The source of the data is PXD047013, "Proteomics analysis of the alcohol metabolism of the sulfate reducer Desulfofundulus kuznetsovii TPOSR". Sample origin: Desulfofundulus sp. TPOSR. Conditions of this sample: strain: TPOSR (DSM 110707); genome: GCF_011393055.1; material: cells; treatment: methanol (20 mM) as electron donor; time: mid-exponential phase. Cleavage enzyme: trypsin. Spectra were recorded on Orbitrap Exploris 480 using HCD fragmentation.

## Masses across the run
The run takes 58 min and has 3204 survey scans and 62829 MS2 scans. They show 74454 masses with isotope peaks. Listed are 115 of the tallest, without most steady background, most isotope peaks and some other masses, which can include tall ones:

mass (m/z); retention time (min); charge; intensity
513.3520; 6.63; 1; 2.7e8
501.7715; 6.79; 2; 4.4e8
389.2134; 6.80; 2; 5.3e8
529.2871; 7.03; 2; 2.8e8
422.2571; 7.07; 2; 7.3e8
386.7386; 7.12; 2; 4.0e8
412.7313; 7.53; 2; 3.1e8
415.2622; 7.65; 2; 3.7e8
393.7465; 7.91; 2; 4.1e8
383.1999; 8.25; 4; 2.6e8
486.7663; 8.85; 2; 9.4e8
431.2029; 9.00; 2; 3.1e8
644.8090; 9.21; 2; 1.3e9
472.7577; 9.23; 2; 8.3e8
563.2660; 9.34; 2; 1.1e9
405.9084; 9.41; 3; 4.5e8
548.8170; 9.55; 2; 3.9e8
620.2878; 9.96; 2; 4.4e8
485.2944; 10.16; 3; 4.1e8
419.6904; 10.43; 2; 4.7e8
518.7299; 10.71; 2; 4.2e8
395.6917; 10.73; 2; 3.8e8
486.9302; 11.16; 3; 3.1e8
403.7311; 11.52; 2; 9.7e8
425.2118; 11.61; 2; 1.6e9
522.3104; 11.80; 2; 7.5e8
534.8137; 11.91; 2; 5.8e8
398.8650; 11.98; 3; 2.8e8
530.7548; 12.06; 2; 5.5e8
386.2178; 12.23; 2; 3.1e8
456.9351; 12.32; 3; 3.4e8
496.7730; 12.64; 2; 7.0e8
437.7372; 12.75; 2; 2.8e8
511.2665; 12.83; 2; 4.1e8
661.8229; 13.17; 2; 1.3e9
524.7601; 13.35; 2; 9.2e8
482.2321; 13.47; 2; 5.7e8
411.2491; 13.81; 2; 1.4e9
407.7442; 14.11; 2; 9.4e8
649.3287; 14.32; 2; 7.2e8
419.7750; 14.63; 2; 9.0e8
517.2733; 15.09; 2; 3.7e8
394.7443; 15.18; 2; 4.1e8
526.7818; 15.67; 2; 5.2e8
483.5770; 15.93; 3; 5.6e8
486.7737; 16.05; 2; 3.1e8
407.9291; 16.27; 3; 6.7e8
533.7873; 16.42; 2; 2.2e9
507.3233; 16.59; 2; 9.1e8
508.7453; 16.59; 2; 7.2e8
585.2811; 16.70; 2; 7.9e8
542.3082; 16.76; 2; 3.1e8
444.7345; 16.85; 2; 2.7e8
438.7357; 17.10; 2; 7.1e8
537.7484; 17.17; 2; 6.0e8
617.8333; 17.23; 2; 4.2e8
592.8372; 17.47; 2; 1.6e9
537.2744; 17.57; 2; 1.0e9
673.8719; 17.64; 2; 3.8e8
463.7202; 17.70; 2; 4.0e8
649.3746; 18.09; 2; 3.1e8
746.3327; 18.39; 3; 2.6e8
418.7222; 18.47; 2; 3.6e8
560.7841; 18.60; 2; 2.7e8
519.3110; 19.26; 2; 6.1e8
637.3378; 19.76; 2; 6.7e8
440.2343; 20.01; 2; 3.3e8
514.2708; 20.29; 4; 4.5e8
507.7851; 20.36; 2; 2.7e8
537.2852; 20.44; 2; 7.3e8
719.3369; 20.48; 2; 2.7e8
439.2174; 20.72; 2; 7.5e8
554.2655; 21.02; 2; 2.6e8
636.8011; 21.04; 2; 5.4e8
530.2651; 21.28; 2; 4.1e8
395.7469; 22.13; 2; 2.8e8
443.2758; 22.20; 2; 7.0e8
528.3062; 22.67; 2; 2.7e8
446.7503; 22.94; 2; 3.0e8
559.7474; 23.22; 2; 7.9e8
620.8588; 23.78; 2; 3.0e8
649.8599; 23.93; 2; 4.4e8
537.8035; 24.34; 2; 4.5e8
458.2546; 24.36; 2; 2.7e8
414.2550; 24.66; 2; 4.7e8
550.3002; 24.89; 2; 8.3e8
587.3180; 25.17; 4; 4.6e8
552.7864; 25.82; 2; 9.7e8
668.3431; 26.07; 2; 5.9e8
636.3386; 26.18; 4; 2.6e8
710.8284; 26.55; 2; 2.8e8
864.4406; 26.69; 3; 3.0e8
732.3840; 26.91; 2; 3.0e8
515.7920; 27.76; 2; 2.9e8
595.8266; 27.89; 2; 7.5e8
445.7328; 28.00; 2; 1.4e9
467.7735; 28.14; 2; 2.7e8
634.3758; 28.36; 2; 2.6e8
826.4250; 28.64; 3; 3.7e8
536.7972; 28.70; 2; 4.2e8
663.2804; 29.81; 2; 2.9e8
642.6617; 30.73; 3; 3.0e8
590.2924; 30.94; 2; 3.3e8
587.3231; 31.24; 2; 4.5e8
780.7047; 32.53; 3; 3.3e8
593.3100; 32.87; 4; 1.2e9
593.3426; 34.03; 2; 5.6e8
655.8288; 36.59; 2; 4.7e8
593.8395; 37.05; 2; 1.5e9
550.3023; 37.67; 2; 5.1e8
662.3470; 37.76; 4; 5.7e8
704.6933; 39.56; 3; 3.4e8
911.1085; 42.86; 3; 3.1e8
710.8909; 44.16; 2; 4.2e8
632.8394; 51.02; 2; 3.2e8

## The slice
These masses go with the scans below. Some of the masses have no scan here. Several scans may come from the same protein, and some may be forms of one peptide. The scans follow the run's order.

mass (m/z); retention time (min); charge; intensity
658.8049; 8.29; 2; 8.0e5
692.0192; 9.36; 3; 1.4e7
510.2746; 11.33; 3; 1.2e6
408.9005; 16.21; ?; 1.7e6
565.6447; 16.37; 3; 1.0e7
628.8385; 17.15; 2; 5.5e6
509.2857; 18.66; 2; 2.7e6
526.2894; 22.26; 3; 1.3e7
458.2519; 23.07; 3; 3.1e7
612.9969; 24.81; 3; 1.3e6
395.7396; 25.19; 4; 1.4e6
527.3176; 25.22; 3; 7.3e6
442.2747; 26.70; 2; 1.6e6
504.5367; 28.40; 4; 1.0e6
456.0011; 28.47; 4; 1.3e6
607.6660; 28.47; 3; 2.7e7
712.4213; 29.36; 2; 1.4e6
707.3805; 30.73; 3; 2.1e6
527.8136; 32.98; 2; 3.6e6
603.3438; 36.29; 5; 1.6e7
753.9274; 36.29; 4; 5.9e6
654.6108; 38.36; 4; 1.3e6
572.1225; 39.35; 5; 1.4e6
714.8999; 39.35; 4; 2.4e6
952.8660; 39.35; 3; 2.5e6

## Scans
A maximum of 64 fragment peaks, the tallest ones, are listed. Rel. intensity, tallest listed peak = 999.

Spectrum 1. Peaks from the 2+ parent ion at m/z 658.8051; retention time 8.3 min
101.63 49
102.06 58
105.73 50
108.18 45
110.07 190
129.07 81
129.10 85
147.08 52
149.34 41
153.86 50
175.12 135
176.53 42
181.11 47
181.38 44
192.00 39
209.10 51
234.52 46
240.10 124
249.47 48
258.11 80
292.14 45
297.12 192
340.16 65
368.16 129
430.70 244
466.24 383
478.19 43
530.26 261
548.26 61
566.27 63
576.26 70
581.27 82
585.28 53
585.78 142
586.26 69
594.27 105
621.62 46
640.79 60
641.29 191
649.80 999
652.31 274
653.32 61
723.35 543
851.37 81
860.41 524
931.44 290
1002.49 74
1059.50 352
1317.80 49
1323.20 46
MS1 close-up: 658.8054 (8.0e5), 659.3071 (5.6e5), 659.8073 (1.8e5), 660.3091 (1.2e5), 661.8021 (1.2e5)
Interpreted peaks:
  175.12 y1+
  466.24 y4+
  581.27 y5+
  652.31 y6+
  723.35 y7+
  860.41 y8+
  430.70 y8++
  931.44 y9+
  1002.49 y10+
  1059.50 y11+
  530.26 y11++
  258.11 b2+
  594.27 b6+
  851.37 b9+
  585.28 y12-H2O++
  585.78 y12-NH3++
  240.10 b2-H2O+
  297.12 b3-H2O+
  368.16 b4-H2O+
  576.26 b6-H2O+
  102.06 a1+
  566.27 a6+
  649.80 precursor-H2O++
  129.07 int GA
  181.11 int AH-CO
  209.10 int AH
  110.07 immonium H
Sequence: EQGAAHAADGYAR (prob. 0.99)

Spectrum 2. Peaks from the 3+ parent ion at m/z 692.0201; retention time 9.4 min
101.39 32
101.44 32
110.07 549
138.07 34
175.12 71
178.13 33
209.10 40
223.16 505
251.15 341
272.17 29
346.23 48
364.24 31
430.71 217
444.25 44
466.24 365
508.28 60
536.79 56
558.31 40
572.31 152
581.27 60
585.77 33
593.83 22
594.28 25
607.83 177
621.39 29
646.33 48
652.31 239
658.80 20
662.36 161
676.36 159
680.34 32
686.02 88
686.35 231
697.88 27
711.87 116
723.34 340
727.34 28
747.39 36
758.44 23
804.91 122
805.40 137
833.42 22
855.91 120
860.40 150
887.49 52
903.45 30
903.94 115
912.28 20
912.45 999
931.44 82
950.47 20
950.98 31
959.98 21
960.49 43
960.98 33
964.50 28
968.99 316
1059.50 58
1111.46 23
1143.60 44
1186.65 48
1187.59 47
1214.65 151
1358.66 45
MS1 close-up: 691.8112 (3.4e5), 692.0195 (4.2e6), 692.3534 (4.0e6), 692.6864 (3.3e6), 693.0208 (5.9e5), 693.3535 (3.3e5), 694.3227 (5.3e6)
Relative to scan 1, the neutral mass is about 757.44 Da heavier. The peaks in common include scan 1's y4+, y5+, y6+, y7+, y8+, y8++, y9+ and y11+.
Interpreted peaks:
  175.12 y1+
  466.24 y4+
  581.27 y5+
  652.31 y6+
  723.34 y7+
  860.40 y8+
  430.71 y8++
  931.44 y9+
  1059.50 y11+
  594.28 y12++
  658.80 y13++
  727.34 y14++
  855.91 y16++
  912.45 y17++
  968.99 y18++
  646.33 y18+++
  251.15 b2+
  364.24 b3+
  621.39 b5+
  758.44 b6+
  887.49 b7+
  444.25 b7++
  508.28 b8++
  536.79 b9++
  1143.60 b10+
  572.31 b10++
  1214.65 b11+
  607.83 b11++
  676.36 b12++
  711.87 b13++
  747.39 b14++
  804.91 b15++
  833.42 b16++
  950.47 b18++
  585.77 y12-NH3++
  903.45 y17-H2O++
  903.94 y17-NH3++
  959.98 y18-H2O++
  960.49 y18-NH3++
  346.23 b3-H2O+
  223.16 a2+
  1186.65 a11+
  686.02 precursor-H2O+++
  686.35 precursor-NH3+++
  209.10 int AH
  110.07 immonium H
  805.40 b15++ M+1
  950.98 b18++ M+1
Sequence: HILTRHEQGAAHAADGYAR (prob. 0.99)

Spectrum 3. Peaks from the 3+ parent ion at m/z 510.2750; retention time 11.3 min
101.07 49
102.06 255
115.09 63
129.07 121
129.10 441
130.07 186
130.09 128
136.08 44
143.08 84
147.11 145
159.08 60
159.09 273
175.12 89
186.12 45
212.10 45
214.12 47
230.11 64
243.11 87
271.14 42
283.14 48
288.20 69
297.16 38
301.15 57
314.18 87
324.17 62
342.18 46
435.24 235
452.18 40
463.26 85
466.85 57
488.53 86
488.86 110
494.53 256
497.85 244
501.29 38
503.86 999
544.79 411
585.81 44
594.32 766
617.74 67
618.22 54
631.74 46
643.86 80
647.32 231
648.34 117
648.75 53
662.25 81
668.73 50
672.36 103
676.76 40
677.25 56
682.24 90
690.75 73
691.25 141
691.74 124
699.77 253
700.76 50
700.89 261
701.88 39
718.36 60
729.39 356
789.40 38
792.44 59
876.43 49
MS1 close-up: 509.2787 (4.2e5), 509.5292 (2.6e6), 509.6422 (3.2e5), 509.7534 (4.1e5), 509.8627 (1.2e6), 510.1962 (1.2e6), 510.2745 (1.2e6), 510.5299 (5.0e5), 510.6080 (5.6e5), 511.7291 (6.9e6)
Interpreted peaks:
  175.12 y1+
  288.20 y2+
  463.26 y8++
  544.79 y9++
  594.32 y10++
  643.86 y11++
  672.36 y12++
  729.39 y14++
  129.07 b2+
  243.11 b4+
  342.18 b5+
  585.81 y10-NH3++
  324.17 b5-H2O+
  101.07 a2+
  314.18 a5+
  214.12 int GGV
  271.14 int GGGV
  102.06 immonium E
  136.08 immonium Y
Sequence: AGGGVVYSGAHRELR (prob. 0.99)

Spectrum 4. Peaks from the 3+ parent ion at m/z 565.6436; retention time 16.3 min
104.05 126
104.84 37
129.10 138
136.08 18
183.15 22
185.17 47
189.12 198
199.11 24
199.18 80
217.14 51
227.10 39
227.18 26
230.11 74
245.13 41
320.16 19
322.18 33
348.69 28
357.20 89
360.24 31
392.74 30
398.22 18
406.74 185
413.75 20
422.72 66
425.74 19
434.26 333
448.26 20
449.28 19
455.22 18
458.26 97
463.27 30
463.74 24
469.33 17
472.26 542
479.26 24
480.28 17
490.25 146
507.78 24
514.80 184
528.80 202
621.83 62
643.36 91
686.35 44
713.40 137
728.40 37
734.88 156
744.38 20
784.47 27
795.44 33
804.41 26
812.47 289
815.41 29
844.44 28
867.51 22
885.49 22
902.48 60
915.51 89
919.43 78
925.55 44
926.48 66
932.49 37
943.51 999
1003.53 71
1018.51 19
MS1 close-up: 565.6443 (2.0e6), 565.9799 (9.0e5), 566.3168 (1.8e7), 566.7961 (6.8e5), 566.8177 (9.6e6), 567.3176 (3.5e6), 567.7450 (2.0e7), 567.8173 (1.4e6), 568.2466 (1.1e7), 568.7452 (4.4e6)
Interpreted peaks:
  360.24 y3+
  643.36 y6+
  322.18 y6++
  885.49 y9+
  507.78 y10++
  621.83 y12++
  686.35 y13++
  734.88 y14++
  490.25 y14+++
  227.18 b2+
  199.18 a2+
Sequence: LLPELDEGGKPADGKR (prob. 0.90)
Looks chimeric with: KAIREDVMIG, 2+, precursor 566.31. Ions: y2+ 189.12, y3+ 320.16, b4+ 469.33, b6+ 713.40, b7+ 812.47, y8+ 932.49, b8+ 943.51, y9+ 1003.53

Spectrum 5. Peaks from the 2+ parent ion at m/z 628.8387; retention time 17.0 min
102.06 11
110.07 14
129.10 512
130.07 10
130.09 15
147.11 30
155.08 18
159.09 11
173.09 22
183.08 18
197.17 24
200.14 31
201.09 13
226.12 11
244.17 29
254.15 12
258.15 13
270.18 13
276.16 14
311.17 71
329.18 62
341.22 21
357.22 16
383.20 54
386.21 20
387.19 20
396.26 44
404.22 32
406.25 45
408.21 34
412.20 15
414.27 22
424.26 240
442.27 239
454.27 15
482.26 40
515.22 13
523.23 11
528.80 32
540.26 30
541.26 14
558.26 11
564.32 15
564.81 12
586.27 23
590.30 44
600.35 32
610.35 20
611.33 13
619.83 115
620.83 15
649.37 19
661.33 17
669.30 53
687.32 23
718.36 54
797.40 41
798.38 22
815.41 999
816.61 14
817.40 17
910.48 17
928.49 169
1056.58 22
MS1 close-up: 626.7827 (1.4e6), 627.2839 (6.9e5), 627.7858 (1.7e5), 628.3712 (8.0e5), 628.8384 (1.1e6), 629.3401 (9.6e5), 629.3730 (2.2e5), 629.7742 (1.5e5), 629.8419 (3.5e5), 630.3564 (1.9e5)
Interpreted peaks:
  147.11 y1+
  276.16 y2+
  404.22 y3+
  590.30 y4+
  661.33 y5+
  718.36 y6+
  815.41 y7+
  408.21 y7++
  928.49 y8+
  1056.58 y9+
  528.80 y9++
  564.32 y10++
  201.09 b2+
  329.18 b3+
  442.27 b4+
  129.10 y1-H2O+
  130.09 y1-NH3+
  258.15 y2-H2O+
  386.21 y3-H2O+
  387.19 y3-NH3+
  797.40 y7-H2O+
  798.38 y7-NH3+
  910.48 y8-H2O+
  183.08 b2-H2O+
  311.17 b3-H2O+
  424.26 b4-H2O+
  649.37 b7-H2O+
  482.26 b9-H2O++
  102.06 a1+
  173.09 a2+
  414.27 a4+
  619.83 precursor-H2O++
  155.08 int PG
  200.14 int AK
  226.12 int PGA
  396.26 int KLPG
  412.20 int PGAW
  540.26 int PGAWQ
  669.30 int PGAWQE
  159.09 immonium W
Sequence: EAKLPGAWQEK (prob. 0.99)

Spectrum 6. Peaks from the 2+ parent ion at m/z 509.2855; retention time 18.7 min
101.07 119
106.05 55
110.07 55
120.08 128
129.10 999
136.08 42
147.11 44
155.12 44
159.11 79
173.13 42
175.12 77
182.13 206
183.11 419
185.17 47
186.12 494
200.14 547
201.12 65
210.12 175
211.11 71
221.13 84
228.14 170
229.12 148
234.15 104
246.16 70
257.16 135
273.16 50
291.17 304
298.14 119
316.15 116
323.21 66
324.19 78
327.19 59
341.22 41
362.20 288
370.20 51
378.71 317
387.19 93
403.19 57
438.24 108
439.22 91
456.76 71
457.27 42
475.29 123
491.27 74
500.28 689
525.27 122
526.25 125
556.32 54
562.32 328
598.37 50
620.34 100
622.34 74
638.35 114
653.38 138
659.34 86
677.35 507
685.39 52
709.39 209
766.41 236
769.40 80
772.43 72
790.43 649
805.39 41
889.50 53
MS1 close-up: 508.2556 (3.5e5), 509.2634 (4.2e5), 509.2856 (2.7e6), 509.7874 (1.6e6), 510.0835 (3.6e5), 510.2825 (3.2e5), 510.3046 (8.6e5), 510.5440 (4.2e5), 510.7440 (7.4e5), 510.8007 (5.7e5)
Interpreted peaks:
  106.05 y1+
  234.15 y2+
  291.17 y3+
  362.20 y4+
  475.29 y5+
  562.32 y6+
  677.35 y7+
  790.43 y8+
  889.50 y9+
  228.14 b2+
  341.22 b3+
  456.76 b9++
  273.16 y3-H2O+
  659.34 y7-H2O+
  772.43 y8-H2O+
  210.12 b2-H2O+
  211.11 b2-NH3+
  323.21 b3-H2O+
  324.19 b3-NH3+
  438.24 b4-H2O+
  439.22 b4-NH3+
  525.27 b5-H2O+
  526.25 b5-NH3+
  638.35 b6-H2O+
  709.39 b7-H2O+
  766.41 b8-H2O+
  101.07 a1+
  200.14 a2+
  500.28 precursor-H2O++
  173.13 int SL-CO
  183.11 int SL-H2O
  186.12 int GK
  201.12 int SL
  229.12 int LD
  257.16 int AGK
  298.14 int LDS-H2O
  316.15 int LDS
  387.19 int DSLA
Sequence: QVLDSLAGKS (prob. 0.99)

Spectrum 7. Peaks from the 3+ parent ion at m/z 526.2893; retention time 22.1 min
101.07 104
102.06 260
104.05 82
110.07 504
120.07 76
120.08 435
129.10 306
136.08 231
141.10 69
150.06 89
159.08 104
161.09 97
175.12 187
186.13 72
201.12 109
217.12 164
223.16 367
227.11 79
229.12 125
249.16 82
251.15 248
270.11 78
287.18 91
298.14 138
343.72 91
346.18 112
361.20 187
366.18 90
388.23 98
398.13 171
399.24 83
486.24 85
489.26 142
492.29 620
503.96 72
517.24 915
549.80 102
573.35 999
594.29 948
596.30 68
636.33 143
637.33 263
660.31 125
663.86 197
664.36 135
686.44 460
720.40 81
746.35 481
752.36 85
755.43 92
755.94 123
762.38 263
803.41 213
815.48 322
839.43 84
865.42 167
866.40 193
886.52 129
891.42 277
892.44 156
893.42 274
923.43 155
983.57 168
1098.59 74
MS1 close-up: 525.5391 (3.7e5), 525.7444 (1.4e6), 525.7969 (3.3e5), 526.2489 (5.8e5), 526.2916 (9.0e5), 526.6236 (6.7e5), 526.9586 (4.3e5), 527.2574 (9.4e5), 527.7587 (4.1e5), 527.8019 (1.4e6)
Interpreted peaks:
  175.12 y1+
  388.23 y3+
  573.35 y5+
  287.18 y5++
  686.44 y6+
  343.72 y6++
  815.48 y7+
  886.52 y8+
  983.57 y9+
  492.29 y9++
  1098.59 y10+
  549.80 y10++
  663.86 y12++
  720.40 y13++
  251.15 b2+
  366.18 b3+
  594.29 b5+
  346.18 b6++
  762.38 b7+
  891.42 b8+
  399.24 y7-H2O++
  223.16 a2+
  186.13 int GK
  201.12 int ID-CO
  229.12 int ID
  298.14 int PAE
  102.06 immonium E
  110.07 immonium H
Sequence: HIDIDPAEIGKNVR (prob. 0.99)

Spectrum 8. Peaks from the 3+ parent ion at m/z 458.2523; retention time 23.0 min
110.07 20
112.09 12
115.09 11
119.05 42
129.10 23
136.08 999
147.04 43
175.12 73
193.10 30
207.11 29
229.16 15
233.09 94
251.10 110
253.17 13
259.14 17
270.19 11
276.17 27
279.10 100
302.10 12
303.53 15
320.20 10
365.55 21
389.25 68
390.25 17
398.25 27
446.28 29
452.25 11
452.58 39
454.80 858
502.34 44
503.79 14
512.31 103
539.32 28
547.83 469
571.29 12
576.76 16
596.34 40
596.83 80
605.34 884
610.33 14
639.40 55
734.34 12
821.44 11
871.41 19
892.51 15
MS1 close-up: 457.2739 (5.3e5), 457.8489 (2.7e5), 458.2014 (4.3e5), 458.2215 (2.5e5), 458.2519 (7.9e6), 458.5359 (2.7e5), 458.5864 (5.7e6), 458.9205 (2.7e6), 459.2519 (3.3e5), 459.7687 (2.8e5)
Interpreted peaks:
  175.12 y1+
  276.17 y2+
  389.25 y3+
  502.34 y4+
  639.40 y5+
  320.20 y5++
  398.25 y6++
  454.80 y7++
  512.31 y8++
  547.83 y9++
  365.55 y9+++
  605.34 y10++
  279.10 b2+
  871.41 b7+
  259.14 y2-NH3+
  446.28 y7-NH3++
  503.79 y8-NH3++
  539.32 y9-NH3++
  596.34 y10-H2O++
  596.83 y10-NH3++
  251.10 a2+
  452.58 precursor-NH3+++
  270.19 int IR
  302.10 int DAD
  110.07 immonium H
  112.09 immonium R-NH3
  136.08 immonium Y
Sequence: YDADIRHILTR (prob. 0.99)

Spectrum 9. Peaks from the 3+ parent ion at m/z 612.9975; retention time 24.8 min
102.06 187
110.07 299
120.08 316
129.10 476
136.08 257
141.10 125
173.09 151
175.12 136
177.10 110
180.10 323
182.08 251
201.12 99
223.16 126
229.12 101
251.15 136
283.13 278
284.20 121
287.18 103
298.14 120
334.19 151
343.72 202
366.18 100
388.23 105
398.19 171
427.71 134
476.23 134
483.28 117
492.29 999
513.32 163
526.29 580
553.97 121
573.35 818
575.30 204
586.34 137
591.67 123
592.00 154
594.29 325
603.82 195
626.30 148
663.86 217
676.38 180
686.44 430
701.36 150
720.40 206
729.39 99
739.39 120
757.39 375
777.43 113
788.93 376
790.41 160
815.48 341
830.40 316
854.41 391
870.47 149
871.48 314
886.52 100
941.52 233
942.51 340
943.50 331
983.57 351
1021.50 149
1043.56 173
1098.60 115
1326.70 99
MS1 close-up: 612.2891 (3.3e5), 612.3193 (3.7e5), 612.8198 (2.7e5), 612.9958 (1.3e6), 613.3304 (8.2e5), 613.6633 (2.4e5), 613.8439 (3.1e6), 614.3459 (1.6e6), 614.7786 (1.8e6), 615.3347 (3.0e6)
Compared with scan 7, this peptide measures about 260.12 Da heavier. Recurring here: scan 7's y6++, y7+, y8+, y9+, y9++, y10+, y12++ and y13++. Moved by the same mass, divided by the ion's charge: that scan's b3+ to 626.30 (b5+ here), b5+ to 854.41 (b7+ here), b6++ to 476.23 (b8++ here).
Interpreted peaks:
  175.12 y1+
  388.23 y3+
  573.35 y5+
  287.18 y5++
  686.44 y6+
  343.72 y6++
  815.48 y7+
  886.52 y8+
  983.57 y9+
  492.29 y9++
  1098.60 y10+
  1326.70 y12+
  663.86 y12++
  720.40 y13++
  788.93 y14++
  526.29 y14+++
  575.30 y15+++
  398.19 b3+
  626.30 b5+
  739.39 b6+
  854.41 b7+
  427.71 b7++
  476.23 b8++
  483.28 y9-H2O++
  334.19 b3-CH4SO+
  591.67 precursor-CH4SO+++
  201.12 int ID-CO
  223.16 int HI-CO
  229.12 int ID
  251.15 int HI
  298.14 int PAE
  366.18 int HID
  102.06 immonium E
  110.07 immonium H
  592.00 precursor-CH4SO+++ M+1
Sequence: IM[Oxidation]HIDIDPAEIGKNVR (prob. 0.99)

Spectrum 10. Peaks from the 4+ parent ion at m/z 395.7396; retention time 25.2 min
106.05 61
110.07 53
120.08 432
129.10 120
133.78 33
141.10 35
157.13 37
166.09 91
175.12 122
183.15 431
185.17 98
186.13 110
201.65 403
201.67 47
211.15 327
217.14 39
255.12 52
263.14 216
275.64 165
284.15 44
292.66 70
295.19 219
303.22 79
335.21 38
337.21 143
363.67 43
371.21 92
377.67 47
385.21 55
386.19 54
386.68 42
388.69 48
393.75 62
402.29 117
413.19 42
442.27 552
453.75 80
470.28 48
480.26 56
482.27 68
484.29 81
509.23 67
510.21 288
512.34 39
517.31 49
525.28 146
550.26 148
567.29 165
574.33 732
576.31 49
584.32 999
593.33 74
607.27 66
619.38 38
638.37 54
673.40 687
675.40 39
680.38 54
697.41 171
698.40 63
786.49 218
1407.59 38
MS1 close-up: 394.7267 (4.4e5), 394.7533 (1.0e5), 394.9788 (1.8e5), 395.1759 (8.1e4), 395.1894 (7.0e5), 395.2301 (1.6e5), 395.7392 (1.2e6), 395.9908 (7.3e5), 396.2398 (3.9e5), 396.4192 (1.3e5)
Interpreted peaks:
  175.12 y1+
  303.22 y2+
  402.29 y3+
  201.65 y3++
  517.31 y4+
  574.33 y5+
  673.40 y6+
  337.21 y6++
  786.49 y7+
  393.75 y7++
  442.27 y8++
  295.19 y8+++
  584.32 b5+
  292.66 b5++
  697.41 b6+
  675.40 y12-NH3++
  567.29 b5-NH3+
  284.15 b5-NH3++
  680.38 b6-NH3+
  186.13 a2+
  183.15 int IP-CO
  211.15 int IP
  371.21 int RVD
  470.28 int VRVD
  482.27 int PLVGD
  484.29 int RVDI
Sequence: NVRVDIPLVGDVKR (prob. 0.99)

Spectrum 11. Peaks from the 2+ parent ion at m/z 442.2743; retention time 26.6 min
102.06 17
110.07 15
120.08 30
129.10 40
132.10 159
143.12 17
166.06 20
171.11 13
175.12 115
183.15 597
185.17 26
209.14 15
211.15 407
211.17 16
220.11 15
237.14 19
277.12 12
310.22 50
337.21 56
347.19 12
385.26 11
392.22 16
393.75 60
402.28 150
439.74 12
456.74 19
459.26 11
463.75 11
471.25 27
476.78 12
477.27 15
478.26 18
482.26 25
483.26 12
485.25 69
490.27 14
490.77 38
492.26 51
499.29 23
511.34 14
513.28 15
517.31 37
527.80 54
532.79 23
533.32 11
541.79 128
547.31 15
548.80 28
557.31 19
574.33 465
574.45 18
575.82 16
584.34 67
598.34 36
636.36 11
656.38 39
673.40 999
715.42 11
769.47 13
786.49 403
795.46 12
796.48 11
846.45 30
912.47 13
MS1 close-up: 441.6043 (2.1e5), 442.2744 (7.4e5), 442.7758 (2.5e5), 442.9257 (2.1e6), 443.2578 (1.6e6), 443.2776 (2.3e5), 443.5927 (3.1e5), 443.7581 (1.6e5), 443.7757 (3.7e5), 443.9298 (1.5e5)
Against scan 10, this peptide measures about 696.40 Da lighter. Shared peaks include that scan's y1+, y3+, y4+, y5+, y6+, y6++, y7+ and y7++.
Interpreted peaks:
  175.12 y1+
  402.28 y3+
  517.31 y4+
  574.33 y5+
  673.40 y6+
  337.21 y6++
  786.49 y7+
  393.75 y7++
  211.15 b2+
  310.22 b3+
  482.26 b5+
  385.26 y3-NH3+
  557.31 y5-NH3+
  656.38 y6-NH3+
  769.47 y7-NH3+
  183.15 a2+
Sequence: PLVGDVKR (prob. 0.99)

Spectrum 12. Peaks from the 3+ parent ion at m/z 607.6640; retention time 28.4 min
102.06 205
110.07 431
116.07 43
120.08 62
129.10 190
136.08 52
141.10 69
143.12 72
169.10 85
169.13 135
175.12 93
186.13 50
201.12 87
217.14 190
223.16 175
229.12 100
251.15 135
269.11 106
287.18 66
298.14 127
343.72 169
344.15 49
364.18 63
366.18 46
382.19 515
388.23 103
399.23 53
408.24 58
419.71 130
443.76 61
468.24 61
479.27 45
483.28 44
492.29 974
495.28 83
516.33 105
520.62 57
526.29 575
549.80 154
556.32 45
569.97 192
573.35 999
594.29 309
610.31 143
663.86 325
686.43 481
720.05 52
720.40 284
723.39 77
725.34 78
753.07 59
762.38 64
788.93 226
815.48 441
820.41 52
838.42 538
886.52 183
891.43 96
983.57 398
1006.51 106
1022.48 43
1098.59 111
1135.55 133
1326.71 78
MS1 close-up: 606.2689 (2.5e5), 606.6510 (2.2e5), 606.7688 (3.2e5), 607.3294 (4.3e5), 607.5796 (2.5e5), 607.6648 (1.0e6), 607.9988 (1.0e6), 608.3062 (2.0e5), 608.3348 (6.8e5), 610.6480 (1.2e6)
Relative to scan 9, the neutral mass is about 16.00 Da lighter. The peaks in common include that scan's y9+, y9++, y10+, y12+, y12++, y13++, y14++ and y14+++. Shifted by that mass, divided by the ion's charge: scan 9's b3+ to 382.19, b5+ to 610.31, b6+ to 723.39, b7+ to 838.42, b7++ to 419.71.
Interpreted peaks:
  175.12 y1+
  388.23 y3+
  516.33 y4+
  573.35 y5+
  287.18 y5++
  686.43 y6+
  343.72 y6++
  815.48 y7+
  408.24 y7++
  886.52 y8+
  443.76 y8++
  983.57 y9+
  492.29 y9++
  1098.59 y10+
  549.80 y10++
  1326.71 y12+
  663.86 y12++
  720.40 y13++
  788.93 y14++
  526.29 y14+++
  569.97 y15+++
  382.19 b3+
  495.28 b4+
  610.31 b5+
  723.39 b6+
  838.42 b7+
  419.71 b7++
  468.24 b8++
  1006.51 b9+
  1135.55 b10+
  556.32 y5-NH3+
  399.23 y7-H2O++
  483.28 y9-H2O++
  364.18 b3-H2O+
  820.41 b7-H2O+
  217.14 a2+
  141.10 int PA-CO
  169.10 int PA
  186.13 int GK
  201.12 int ID-CO
  223.16 int HI-CO
  229.12 int ID
  251.15 int HI
  269.11 int MH
  298.14 int PAE
  344.15 int DID
  366.18 int HID
  479.27 int HIDI
  102.06 immonium E
  110.07 immonium H
Sequence: IMHIDIDPAEIGKNVR (prob. 0.99)

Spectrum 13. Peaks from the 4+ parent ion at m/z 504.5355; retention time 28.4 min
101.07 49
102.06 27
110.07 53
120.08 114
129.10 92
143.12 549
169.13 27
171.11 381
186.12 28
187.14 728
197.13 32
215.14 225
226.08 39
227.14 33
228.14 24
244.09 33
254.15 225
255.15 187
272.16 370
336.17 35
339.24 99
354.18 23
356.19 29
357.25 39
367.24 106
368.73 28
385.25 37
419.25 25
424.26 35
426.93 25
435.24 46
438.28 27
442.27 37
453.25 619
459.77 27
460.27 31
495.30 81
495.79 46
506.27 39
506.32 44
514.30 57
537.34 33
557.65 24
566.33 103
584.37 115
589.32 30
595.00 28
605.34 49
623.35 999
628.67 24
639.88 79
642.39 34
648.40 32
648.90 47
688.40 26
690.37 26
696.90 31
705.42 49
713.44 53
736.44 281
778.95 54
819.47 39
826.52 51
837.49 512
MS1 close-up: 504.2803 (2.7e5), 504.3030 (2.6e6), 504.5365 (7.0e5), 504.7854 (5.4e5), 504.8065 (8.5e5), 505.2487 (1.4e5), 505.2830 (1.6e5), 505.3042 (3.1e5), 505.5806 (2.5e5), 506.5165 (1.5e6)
Interpreted peaks:
  385.25 y3+
  514.30 y4+
  642.39 y5+
  713.44 y6+
  826.52 y7+
  506.32 y9++
  584.37 y11++
  648.40 y12++
  705.42 y13++
  778.95 y14++
  557.65 y15+++
  215.14 b2+
  255.15 y2-NH3+
  639.88 y12-NH3++
  696.90 y13-NH3++
  197.13 b2-H2O+
  187.14 a2+
  442.27 int LAKE
  101.07 immonium Q
  102.06 immonium E
  120.08 immonium F
  648.90 y12++ M+1
Sequence: TLENFNQGVGKLAKELPR via the M+1 peak (prob. 0.98)

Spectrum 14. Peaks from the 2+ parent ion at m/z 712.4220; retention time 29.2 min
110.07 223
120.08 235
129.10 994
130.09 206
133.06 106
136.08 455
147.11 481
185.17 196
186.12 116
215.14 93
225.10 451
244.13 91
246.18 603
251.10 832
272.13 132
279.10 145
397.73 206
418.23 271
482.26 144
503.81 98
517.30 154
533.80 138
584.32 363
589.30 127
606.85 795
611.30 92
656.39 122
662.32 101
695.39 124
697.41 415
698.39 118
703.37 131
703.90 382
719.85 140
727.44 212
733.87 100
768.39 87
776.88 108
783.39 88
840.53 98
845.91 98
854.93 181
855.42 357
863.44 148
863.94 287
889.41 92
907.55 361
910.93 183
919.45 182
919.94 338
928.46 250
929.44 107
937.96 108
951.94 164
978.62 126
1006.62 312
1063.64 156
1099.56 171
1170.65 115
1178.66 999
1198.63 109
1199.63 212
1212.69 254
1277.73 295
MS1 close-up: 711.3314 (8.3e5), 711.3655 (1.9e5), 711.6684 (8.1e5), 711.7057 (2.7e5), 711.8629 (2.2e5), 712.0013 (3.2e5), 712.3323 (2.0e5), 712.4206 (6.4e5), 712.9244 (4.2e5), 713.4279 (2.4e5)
Compared with scan 10, the neutral mass is about 156.10 Da lighter. The peaks in common include that scan's b5+ and b6+. Shifted by that mass: scan 10's y2+ to 147.11 (y1+ here), y3+ to 246.18 (y2+ here), y5+ to 418.23 (y4+ here), y6+ to 517.30 (y5+ here).
Interpreted peaks:
  147.11 y1+
  246.18 y2+
  418.23 y4+
  517.30 y5+
  727.44 y7+
  840.53 y8+
  584.32 b5+
  697.41 b6+
  397.73 b7++
  907.55 b8+
  1006.62 b9+
  503.81 b9++
  1063.64 b10+
  1178.66 b11+
  1277.73 b12+
  129.10 y1-H2O+
  130.09 y1-NH3+
  186.12 a2+
  978.62 a9+
  703.90 precursor-NH3++
  272.13 int VGD
  482.26 int PLVGD
Sequence: NVRVDIPLVGDVK (prob. 0.99)

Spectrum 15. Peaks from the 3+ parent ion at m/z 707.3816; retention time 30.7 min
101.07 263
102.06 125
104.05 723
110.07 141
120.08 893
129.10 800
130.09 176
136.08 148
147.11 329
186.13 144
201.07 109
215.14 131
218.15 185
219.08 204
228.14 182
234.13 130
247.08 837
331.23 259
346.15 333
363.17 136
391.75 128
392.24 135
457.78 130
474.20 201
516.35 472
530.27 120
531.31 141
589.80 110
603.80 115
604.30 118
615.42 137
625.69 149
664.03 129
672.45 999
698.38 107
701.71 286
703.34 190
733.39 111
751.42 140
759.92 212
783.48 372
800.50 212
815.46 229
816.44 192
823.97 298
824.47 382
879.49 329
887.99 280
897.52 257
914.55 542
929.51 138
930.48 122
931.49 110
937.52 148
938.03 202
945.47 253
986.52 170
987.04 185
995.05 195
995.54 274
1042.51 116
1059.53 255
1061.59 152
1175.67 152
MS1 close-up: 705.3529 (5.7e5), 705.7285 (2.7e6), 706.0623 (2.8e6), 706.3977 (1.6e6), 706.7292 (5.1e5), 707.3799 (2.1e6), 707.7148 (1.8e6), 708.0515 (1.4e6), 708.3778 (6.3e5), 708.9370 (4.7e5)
Interpreted peaks:
  147.11 y1+
  218.15 y2+
  331.23 y3+
  516.35 y5+
  615.42 y6+
  672.45 y7+
  800.50 y8+
  914.55 y9+
  457.78 y9++
  531.31 y10++
  1175.67 y11+
  759.92 y14++
  823.97 y15++
  887.99 y16++
  937.52 y17++
  995.05 y18++
  247.08 b2+
  346.15 b3+
  474.20 b4+
  703.34 b6+
  816.44 b7+
  945.47 b8+
  1059.53 b9+
  530.27 b9++
  603.80 b10++
  129.10 y1-H2O+
  130.09 y1-NH3+
  783.48 y8-NH3+
  392.24 y8-NH3++
  897.52 y9-NH3+
  751.42 y14-NH3++
  815.46 y15-NH3++
  879.49 y16-NH3++
  986.52 y18-NH3++
  219.08 a2+
  701.71 precursor-NH3+++
  186.13 int GK
  215.14 int TL
  228.14 int VQ
  101.07 immonium Q
  102.06 immonium E
  104.05 immonium M
  120.08 immonium F
  604.30 b10++ M+1
  824.47 y15++ M+1
  995.54 y18++ M+1
Sequence: MDVQKTLENFNQGVGKLAK (prob. 0.99)

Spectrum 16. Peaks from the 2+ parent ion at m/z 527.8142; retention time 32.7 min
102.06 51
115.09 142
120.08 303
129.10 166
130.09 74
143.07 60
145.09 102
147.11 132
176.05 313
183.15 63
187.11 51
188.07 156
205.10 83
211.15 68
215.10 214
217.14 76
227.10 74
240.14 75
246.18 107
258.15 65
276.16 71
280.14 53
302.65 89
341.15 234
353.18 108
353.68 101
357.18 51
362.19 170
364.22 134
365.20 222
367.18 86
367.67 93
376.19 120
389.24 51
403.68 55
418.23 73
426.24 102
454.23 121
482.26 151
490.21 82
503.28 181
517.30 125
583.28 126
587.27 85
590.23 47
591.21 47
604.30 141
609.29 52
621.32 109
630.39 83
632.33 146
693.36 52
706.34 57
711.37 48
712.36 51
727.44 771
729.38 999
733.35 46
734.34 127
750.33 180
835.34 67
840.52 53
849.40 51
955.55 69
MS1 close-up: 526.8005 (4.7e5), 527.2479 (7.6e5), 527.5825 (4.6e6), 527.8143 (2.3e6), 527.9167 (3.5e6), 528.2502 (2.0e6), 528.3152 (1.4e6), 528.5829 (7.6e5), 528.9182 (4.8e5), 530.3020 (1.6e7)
Compared with scan 14, the neutral mass is about 369.22 Da lighter. The peaks in common include that scan's y1+, y2+, y4+, y5+, y7+ and y8+. Shifted by that mass: scan 14's b5+ to 215.10 (b2+ here).
Interpreted peaks:
  147.11 y1+
  246.18 y2+
  418.23 y4+
  517.30 y5+
  630.39 y6+
  727.44 y7+
  364.22 y7++
  840.52 y8+
  955.55 y9+
  215.10 b2+
  129.10 y1-H2O+
  130.09 y1-NH3+
  187.11 a2+
  482.26 int PLVGD
Sequence: VDIPLVGDVK (prob. 0.99)

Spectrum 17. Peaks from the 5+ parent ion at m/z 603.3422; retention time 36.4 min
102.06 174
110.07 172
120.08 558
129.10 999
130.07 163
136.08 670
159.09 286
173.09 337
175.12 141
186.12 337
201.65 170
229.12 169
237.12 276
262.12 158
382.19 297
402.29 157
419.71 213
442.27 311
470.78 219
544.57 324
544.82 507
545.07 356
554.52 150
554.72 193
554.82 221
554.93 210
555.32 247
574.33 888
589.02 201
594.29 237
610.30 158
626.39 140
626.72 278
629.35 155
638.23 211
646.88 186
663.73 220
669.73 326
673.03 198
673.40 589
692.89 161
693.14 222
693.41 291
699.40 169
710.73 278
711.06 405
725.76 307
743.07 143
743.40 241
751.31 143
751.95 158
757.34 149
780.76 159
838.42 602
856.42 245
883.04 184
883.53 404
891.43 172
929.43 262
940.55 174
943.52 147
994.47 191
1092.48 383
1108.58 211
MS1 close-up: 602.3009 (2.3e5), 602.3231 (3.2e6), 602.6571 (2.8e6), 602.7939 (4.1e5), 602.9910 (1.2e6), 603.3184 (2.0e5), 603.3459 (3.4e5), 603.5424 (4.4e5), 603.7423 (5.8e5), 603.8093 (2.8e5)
Against scan 12, the neutral mass is about 1191.70 Da heavier. Shared peaks include that scan's b3+, b5+, b7+, b7++ and y1+. Moved by the same mass, divided by the ion's charge: scan 12's y5++ to 883.04 (y16++ here).
Interpreted peaks:
  175.12 y1+
  402.29 y3+
  201.65 y3++
  574.33 y5+
  673.40 y6+
  883.53 y8+
  442.27 y8++
  883.04 y16++
  589.02 y16+++
  626.72 y17+++
  669.73 y18+++
  693.41 y19+++
  725.76 y20+++
  554.52 y25^5
  382.19 b3+
  610.30 b5+
  838.42 b7+
  419.71 b7++
  673.03 b18+++
  710.73 b19+++
  743.07 b20+++
  780.76 b21+++
  102.06 immonium E
  110.07 immonium H
  554.72 y25^5 M+1
  554.93 y25^5 M+2
  711.06 b19+++ M+1
  743.40 b20+++ M+1
Sequence: IMHIDIDPAEIGKNVRVDIPLVGDVKR (prob. 0.99)

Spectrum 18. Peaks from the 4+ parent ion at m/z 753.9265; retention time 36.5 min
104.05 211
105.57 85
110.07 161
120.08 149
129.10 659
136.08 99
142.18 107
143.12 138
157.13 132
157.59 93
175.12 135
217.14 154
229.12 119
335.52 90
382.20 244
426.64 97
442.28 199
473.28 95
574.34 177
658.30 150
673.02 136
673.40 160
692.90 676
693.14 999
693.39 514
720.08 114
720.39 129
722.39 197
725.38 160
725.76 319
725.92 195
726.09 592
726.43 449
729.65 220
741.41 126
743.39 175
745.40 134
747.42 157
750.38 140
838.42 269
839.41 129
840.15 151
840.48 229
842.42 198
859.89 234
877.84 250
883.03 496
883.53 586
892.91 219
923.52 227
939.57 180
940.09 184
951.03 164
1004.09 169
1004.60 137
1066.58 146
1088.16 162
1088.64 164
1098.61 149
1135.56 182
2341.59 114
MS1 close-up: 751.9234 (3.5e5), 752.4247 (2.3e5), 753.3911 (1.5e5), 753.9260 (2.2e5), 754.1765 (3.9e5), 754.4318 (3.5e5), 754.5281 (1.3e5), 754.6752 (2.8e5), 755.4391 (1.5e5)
Same neutral mass as scan 17, in a different charge state and at about the same time. Shared peaks include that scan's b18+++, y1+, y5+, y6+, y8+, y8++, y16++ and y20+++.
Interpreted peaks:
  175.12 y1+
  574.34 y5+
  673.40 y6+
  883.53 y8+
  442.28 y8++
  883.03 y16++
  939.57 y17++
  1004.09 y18++
  1088.16 y20++
  725.76 y20+++
  840.15 y23+++
  877.84 y24+++
  923.52 y25+++
  382.20 b3+
  838.42 b7+
  1135.56 b10+
  673.02 b18+++
  217.14 a2+
  104.05 immonium M
  110.07 immonium H
  726.09 y20+++ M+1
Sequence: IMHIDIDPAEIGKNVRVDIPLVGDVKR (prob. 0.90)

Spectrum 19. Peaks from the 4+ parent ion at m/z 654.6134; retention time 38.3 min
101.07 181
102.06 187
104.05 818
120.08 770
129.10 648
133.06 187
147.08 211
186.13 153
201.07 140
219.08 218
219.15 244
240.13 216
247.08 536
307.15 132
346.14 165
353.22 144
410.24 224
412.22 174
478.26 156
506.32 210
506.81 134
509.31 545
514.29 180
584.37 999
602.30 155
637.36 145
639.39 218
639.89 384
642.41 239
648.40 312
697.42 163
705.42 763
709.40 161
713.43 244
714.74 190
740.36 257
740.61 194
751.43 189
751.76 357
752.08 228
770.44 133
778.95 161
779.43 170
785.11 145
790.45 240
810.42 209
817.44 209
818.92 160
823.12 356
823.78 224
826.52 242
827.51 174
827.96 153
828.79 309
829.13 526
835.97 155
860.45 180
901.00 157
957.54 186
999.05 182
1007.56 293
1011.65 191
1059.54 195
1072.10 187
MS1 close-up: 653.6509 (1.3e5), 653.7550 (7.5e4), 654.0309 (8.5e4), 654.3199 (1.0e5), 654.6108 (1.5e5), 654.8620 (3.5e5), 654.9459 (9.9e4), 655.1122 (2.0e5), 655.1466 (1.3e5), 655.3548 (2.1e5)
Against scan 15, the neutral mass is about 495.30 Da heavier. Recurring here: scan 15's b2+, b3+ and b9+. Moved by the same mass, divided by the ion's charge: that scan's y1+ to 642.41 (y5+ here), y3+ to 826.52 (y7+ here), y5+ to 1011.65 (y9+ here), y9++ to 705.42 (y13++ here), y10++ to 778.95 (y14++ here).
Interpreted peaks:
  514.29 y4+
  642.41 y5+
  713.43 y6+
  826.52 y7+
  1011.65 y9+
  506.32 y9++
  584.37 y11++
  648.40 y12++
  705.42 y13++
  778.95 y14++
  835.97 y15++
  1007.56 y18++
  714.74 y19+++
  790.45 y21+++
  828.79 y22+++
  247.08 b2+
  346.14 b3+
  602.30 b5+
  1059.54 b9+
  639.39 y12-H2O++
  639.89 y12-NH3++
  770.44 y14-NH3++
  999.05 y18-NH3++
  219.08 a2+
  186.13 int GK
  101.07 immonium Q
  102.06 immonium E
  104.05 immonium M
  120.08 immonium F
  829.13 y22+++ M+1
Sequence: MDVQKTLENFNQGVGKLAKELPR (prob. 0.90)

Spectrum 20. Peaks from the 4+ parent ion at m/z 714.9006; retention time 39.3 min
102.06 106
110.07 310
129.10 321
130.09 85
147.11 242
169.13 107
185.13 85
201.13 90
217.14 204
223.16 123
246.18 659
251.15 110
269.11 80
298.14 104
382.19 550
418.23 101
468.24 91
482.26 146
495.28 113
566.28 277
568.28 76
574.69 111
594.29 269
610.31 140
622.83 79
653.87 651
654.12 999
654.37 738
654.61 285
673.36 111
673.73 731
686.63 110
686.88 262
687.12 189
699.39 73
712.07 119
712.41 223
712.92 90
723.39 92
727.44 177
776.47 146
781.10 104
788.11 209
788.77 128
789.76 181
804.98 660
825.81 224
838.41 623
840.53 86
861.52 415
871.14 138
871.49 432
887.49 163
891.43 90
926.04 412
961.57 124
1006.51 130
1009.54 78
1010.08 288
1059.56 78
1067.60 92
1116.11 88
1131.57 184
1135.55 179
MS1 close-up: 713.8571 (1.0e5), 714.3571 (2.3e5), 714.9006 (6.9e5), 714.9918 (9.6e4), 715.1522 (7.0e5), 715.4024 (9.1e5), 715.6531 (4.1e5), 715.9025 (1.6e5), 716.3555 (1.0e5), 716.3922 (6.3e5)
Against scan 17, the neutral mass is about 156.10 Da lighter. The peaks in common include that scan's b3+, b5+ and b7+. Moved by the same mass, divided by the ion's charge: scan 17's y3+ to 246.18 (y2+ here), y5+ to 418.23 (y4+ here), y8+ to 727.44 (y7+ here), y16++ to 804.98 (y15++ here), y17+++ to 574.69 (y16+++ here).
Interpreted peaks:
  147.11 y1+
  246.18 y2+
  418.23 y4+
  727.44 y7+
  840.53 y8+
  712.41 y13++
  776.47 y14++
  804.98 y15++
  861.52 y16++
  574.69 y16+++
  926.04 y17++
  961.57 y18++
  1010.08 y19++
  673.73 y19+++
  1067.60 y20++
  712.07 y20+++
  788.11 y22+++
  825.81 y23+++
  871.49 y24+++
  653.87 y24++++
  686.63 y25++++
  382.19 b3+
  495.28 b4+
  610.31 b5+
  723.39 b6+
  838.41 b7+
  468.24 b8++
  1006.51 b9+
  1135.55 b10+
  568.28 b10++
  871.14 b24+++
  129.10 y1-H2O+
  130.09 y1-NH3+
  217.14 a2+
  223.16 int HI-CO
  251.15 int HI
  269.11 int MH
  298.14 int PAE
  482.26 int PLVGD
  102.06 immonium E
  110.07 immonium H
  654.12 y24++++ M+1
  654.37 y24++++ M+2
  654.61 y24++++ M+3
  686.88 y25++++ M+1
  687.12 y25++++ M+2
Sequence: IMHIDIDPAEIGKNVRVDIPLVGDVK (prob. 0.99)

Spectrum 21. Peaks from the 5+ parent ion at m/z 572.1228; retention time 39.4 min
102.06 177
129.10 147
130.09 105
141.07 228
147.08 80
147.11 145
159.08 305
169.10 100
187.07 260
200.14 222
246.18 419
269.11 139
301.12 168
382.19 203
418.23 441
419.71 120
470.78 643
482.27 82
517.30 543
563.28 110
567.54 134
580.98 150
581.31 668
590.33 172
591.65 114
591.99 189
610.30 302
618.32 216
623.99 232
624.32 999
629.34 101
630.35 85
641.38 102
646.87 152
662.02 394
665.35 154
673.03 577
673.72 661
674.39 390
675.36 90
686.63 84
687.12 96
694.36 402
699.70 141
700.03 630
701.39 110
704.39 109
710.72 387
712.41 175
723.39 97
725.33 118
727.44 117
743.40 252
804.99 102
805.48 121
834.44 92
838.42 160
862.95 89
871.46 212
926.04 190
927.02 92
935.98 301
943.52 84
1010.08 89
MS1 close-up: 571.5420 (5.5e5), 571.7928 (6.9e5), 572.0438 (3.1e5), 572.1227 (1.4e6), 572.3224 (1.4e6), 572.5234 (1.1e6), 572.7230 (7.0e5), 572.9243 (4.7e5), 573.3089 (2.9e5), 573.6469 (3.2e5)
The same neutral mass as scan 20, in a different charge state and at about the same time. Shared peaks include scan 20's y2+, y4+, y7+, y13++, y15++, y17++, y19++ and y19+++.
Interpreted peaks:
  147.11 y1+
  246.18 y2+
  418.23 y4+
  517.30 y5+
  727.44 y7+
  712.41 y13++
  804.99 y15++
  926.04 y17++
  641.38 y18+++
  1010.08 y19++
  673.72 y19+++
  382.19 b3+
  610.30 b5+
  723.39 b6+
  838.42 b7+
  419.71 b7++
  673.03 b18+++
  710.72 b19+++
  129.10 y1-H2O+
  130.09 y1-NH3+
  646.87 y12-NH3++
  102.06 immonium E
  805.48 y15++ M+1
Sequence: IMHIDIDPAEIGKNVRVDIPLVGDVK (prob. 0.99)

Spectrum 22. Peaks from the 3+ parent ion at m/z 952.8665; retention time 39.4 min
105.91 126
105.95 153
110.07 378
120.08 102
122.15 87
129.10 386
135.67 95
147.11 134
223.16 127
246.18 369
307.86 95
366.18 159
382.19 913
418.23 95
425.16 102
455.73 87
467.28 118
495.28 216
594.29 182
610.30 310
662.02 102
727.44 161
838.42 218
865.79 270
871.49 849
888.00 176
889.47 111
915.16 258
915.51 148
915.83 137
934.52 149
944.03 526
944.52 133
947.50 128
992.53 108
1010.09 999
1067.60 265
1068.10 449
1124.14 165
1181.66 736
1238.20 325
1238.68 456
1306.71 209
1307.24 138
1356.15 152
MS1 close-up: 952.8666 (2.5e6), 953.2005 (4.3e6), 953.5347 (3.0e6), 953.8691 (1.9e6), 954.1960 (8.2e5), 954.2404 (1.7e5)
The same neutral mass as scan 21, at another charge and at about the same time. Shared peaks include scan 21's b3+, b5+, b7+, y1+, y2+, y4+, y7+ and y19++.
Interpreted peaks:
  147.11 y1+
  246.18 y2+
  418.23 y4+
  727.44 y7+
  1010.09 y19++
  1067.60 y20++
  1124.14 y21++
  1181.66 y22++
  1238.20 y23++
  871.49 y24+++
  382.19 b3+
  495.28 b4+
  610.30 b5+
  838.42 b7+
  129.10 y1-H2O+
  467.28 a4+
  366.18 int HID
  110.07 immonium H
  1068.10 y20++ M+1
Sequence: IMHIDIDPAEIGKNVRVDIPLVGDVK (prob. 0.90)

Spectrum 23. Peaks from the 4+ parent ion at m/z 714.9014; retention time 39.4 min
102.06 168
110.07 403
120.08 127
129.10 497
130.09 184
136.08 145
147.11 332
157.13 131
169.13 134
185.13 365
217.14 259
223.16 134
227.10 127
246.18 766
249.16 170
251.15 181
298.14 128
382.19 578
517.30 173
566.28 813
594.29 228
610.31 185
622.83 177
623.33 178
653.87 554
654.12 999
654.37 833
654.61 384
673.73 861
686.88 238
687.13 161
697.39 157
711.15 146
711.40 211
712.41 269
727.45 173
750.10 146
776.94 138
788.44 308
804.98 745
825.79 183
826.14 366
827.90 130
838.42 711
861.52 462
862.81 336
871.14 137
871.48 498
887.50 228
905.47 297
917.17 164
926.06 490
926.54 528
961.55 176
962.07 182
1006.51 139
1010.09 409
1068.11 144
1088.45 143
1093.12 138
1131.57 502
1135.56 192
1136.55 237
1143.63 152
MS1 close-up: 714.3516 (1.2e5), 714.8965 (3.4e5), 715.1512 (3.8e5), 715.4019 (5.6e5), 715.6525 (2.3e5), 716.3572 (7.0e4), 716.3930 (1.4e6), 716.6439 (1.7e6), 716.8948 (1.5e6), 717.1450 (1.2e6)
The same neutral mass as scan 21, in a different charge state and at about the same time. The peaks in common include that scan's y2+, y5+, y7+, y13++, y15++, y17++, y19++ and y19+++.
Interpreted peaks:
  147.11 y1+
  246.18 y2+
  517.30 y5+
  727.45 y7+
  712.41 y13++
  804.98 y15++
  861.52 y16++
  926.06 y17++
  961.55 y18++
  1010.09 y19++
  673.73 y19+++
  825.79 y23+++
  871.48 y24+++
  653.87 y24++++
  382.19 b3+
  610.31 b5+
  838.42 b7+
  1006.51 b9+
  1135.56 b10+
  871.14 b24+++
  129.10 y1-H2O+
  130.09 y1-NH3+
  217.14 a2+
  223.16 int HI-CO
  251.15 int HI
  102.06 immonium E
  110.07 immonium H
  654.12 y24++++ M+1
  654.37 y24++++ M+2
  654.61 y24++++ M+3
Sequence: IMHIDIDPAEIGKNVRVDIPLVGDVK (prob. 0.99)

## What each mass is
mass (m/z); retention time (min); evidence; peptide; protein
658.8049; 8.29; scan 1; EQGAAHAADGYAR; Acetolactate synthase (A0A1M6E5E3)
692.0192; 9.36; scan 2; HILTRHEQGAAHAADGYAR; Acetolactate synthase (A0A1M6E5E3)
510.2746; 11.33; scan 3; AGGGVVYSGAHRELR; Acetolactate synthase (A0A1M6E5E3)
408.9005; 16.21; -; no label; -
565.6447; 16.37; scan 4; LLPELDEGGKPADGKR; Copper transport outer membrane protein, MctB (A0A1M6I6Y3)
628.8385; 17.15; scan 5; EAKLPGAWQEK; Acetolactate synthase (A0A1M6E5E3)
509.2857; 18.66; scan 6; QVLDSLAGKS; Alkylhydroperoxidase AhpD family core domain-containing protein (A0A1M6INU3)
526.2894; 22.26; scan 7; HIDIDPAEIGKNVR; Acetolactate synthase (A0A1M6E5E3)
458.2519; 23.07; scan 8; YDADIRHILTR; Acetolactate synthase (A0A1M6E5E3)
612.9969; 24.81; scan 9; IM[Oxidation]HIDIDPAEIGKNVR; Acetolactate synthase (A0A1M6E5E3)
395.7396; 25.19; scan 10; NVRVDIPLVGDVKR; Acetolactate synthase (A0A1M6E5E3)
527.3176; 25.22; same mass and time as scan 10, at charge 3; NVRVDIPLVGDVKR; Acetolactate synthase (A0A1M6E5E3)
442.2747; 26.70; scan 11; PLVGDVKR; Acetolactate synthase (A0A1M6E5E3)
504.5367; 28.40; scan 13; TLENFNQGVGKLAKELPR via the M+1 peak; Alkylhydroperoxidase AhpD family core domain-containing protein (A0A1M6INU3)
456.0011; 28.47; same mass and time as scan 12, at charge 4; IMHIDIDPAEIGKNVR; Acetolactate synthase (A0A1M6E5E3)
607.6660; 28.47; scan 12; IMHIDIDPAEIGKNVR; Acetolactate synthase (A0A1M6E5E3)
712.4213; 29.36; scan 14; NVRVDIPLVGDVK; Acetolactate synthase (A0A1M6E5E3)
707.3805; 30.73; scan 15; MDVQKTLENFNQGVGKLAK; Alkylhydroperoxidase AhpD family core domain-containing protein (A0A1M6INU3)
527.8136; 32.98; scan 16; VDIPLVGDVK; Acetolactate synthase (A0A1M6E5E3)
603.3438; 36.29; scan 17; IMHIDIDPAEIGKNVRVDIPLVGDVKR; Acetolactate synthase (A0A1M6E5E3)
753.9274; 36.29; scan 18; IMHIDIDPAEIGKNVRVDIPLVGDVKR; Acetolactate synthase (A0A1M6E5E3)
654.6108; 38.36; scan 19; MDVQKTLENFNQGVGKLAKELPR; Alkylhydroperoxidase AhpD family core domain-containing protein (A0A1M6INU3)
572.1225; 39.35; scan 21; IMHIDIDPAEIGKNVRVDIPLVGDVK; Acetolactate synthase (A0A1M6E5E3)
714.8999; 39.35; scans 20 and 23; IMHIDIDPAEIGKNVRVDIPLVGDVK; Acetolactate synthase (A0A1M6E5E3)
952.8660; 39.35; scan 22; IMHIDIDPAEIGKNVRVDIPLVGDVK; Acetolactate synthase (A0A1M6E5E3)

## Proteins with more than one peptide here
- Scans 1, 2, 3, 5, 7, 8, 9, 10, 11, 12, 14, 16, 17, 18, 20, 21, 22 and 23: 13 peptides of Acetolactate synthase (SAMN02745219_01104, A0A1M6E5E3, Desulfofundulus thermosubterraneus). These scans cover residues 37-61, 209-223, 296-322 and 332-342 of its 552 residues.
- Scans 6, 13, 15 and 19: 4 peptides of Alkylhydroperoxidase AhpD family core domain-containing protein (SAMN02745219_02381, A0A1M6INU3, Desulfofundulus thermosubterraneus). These scans cover residues 1-23 and 104-113 of its 113 residues.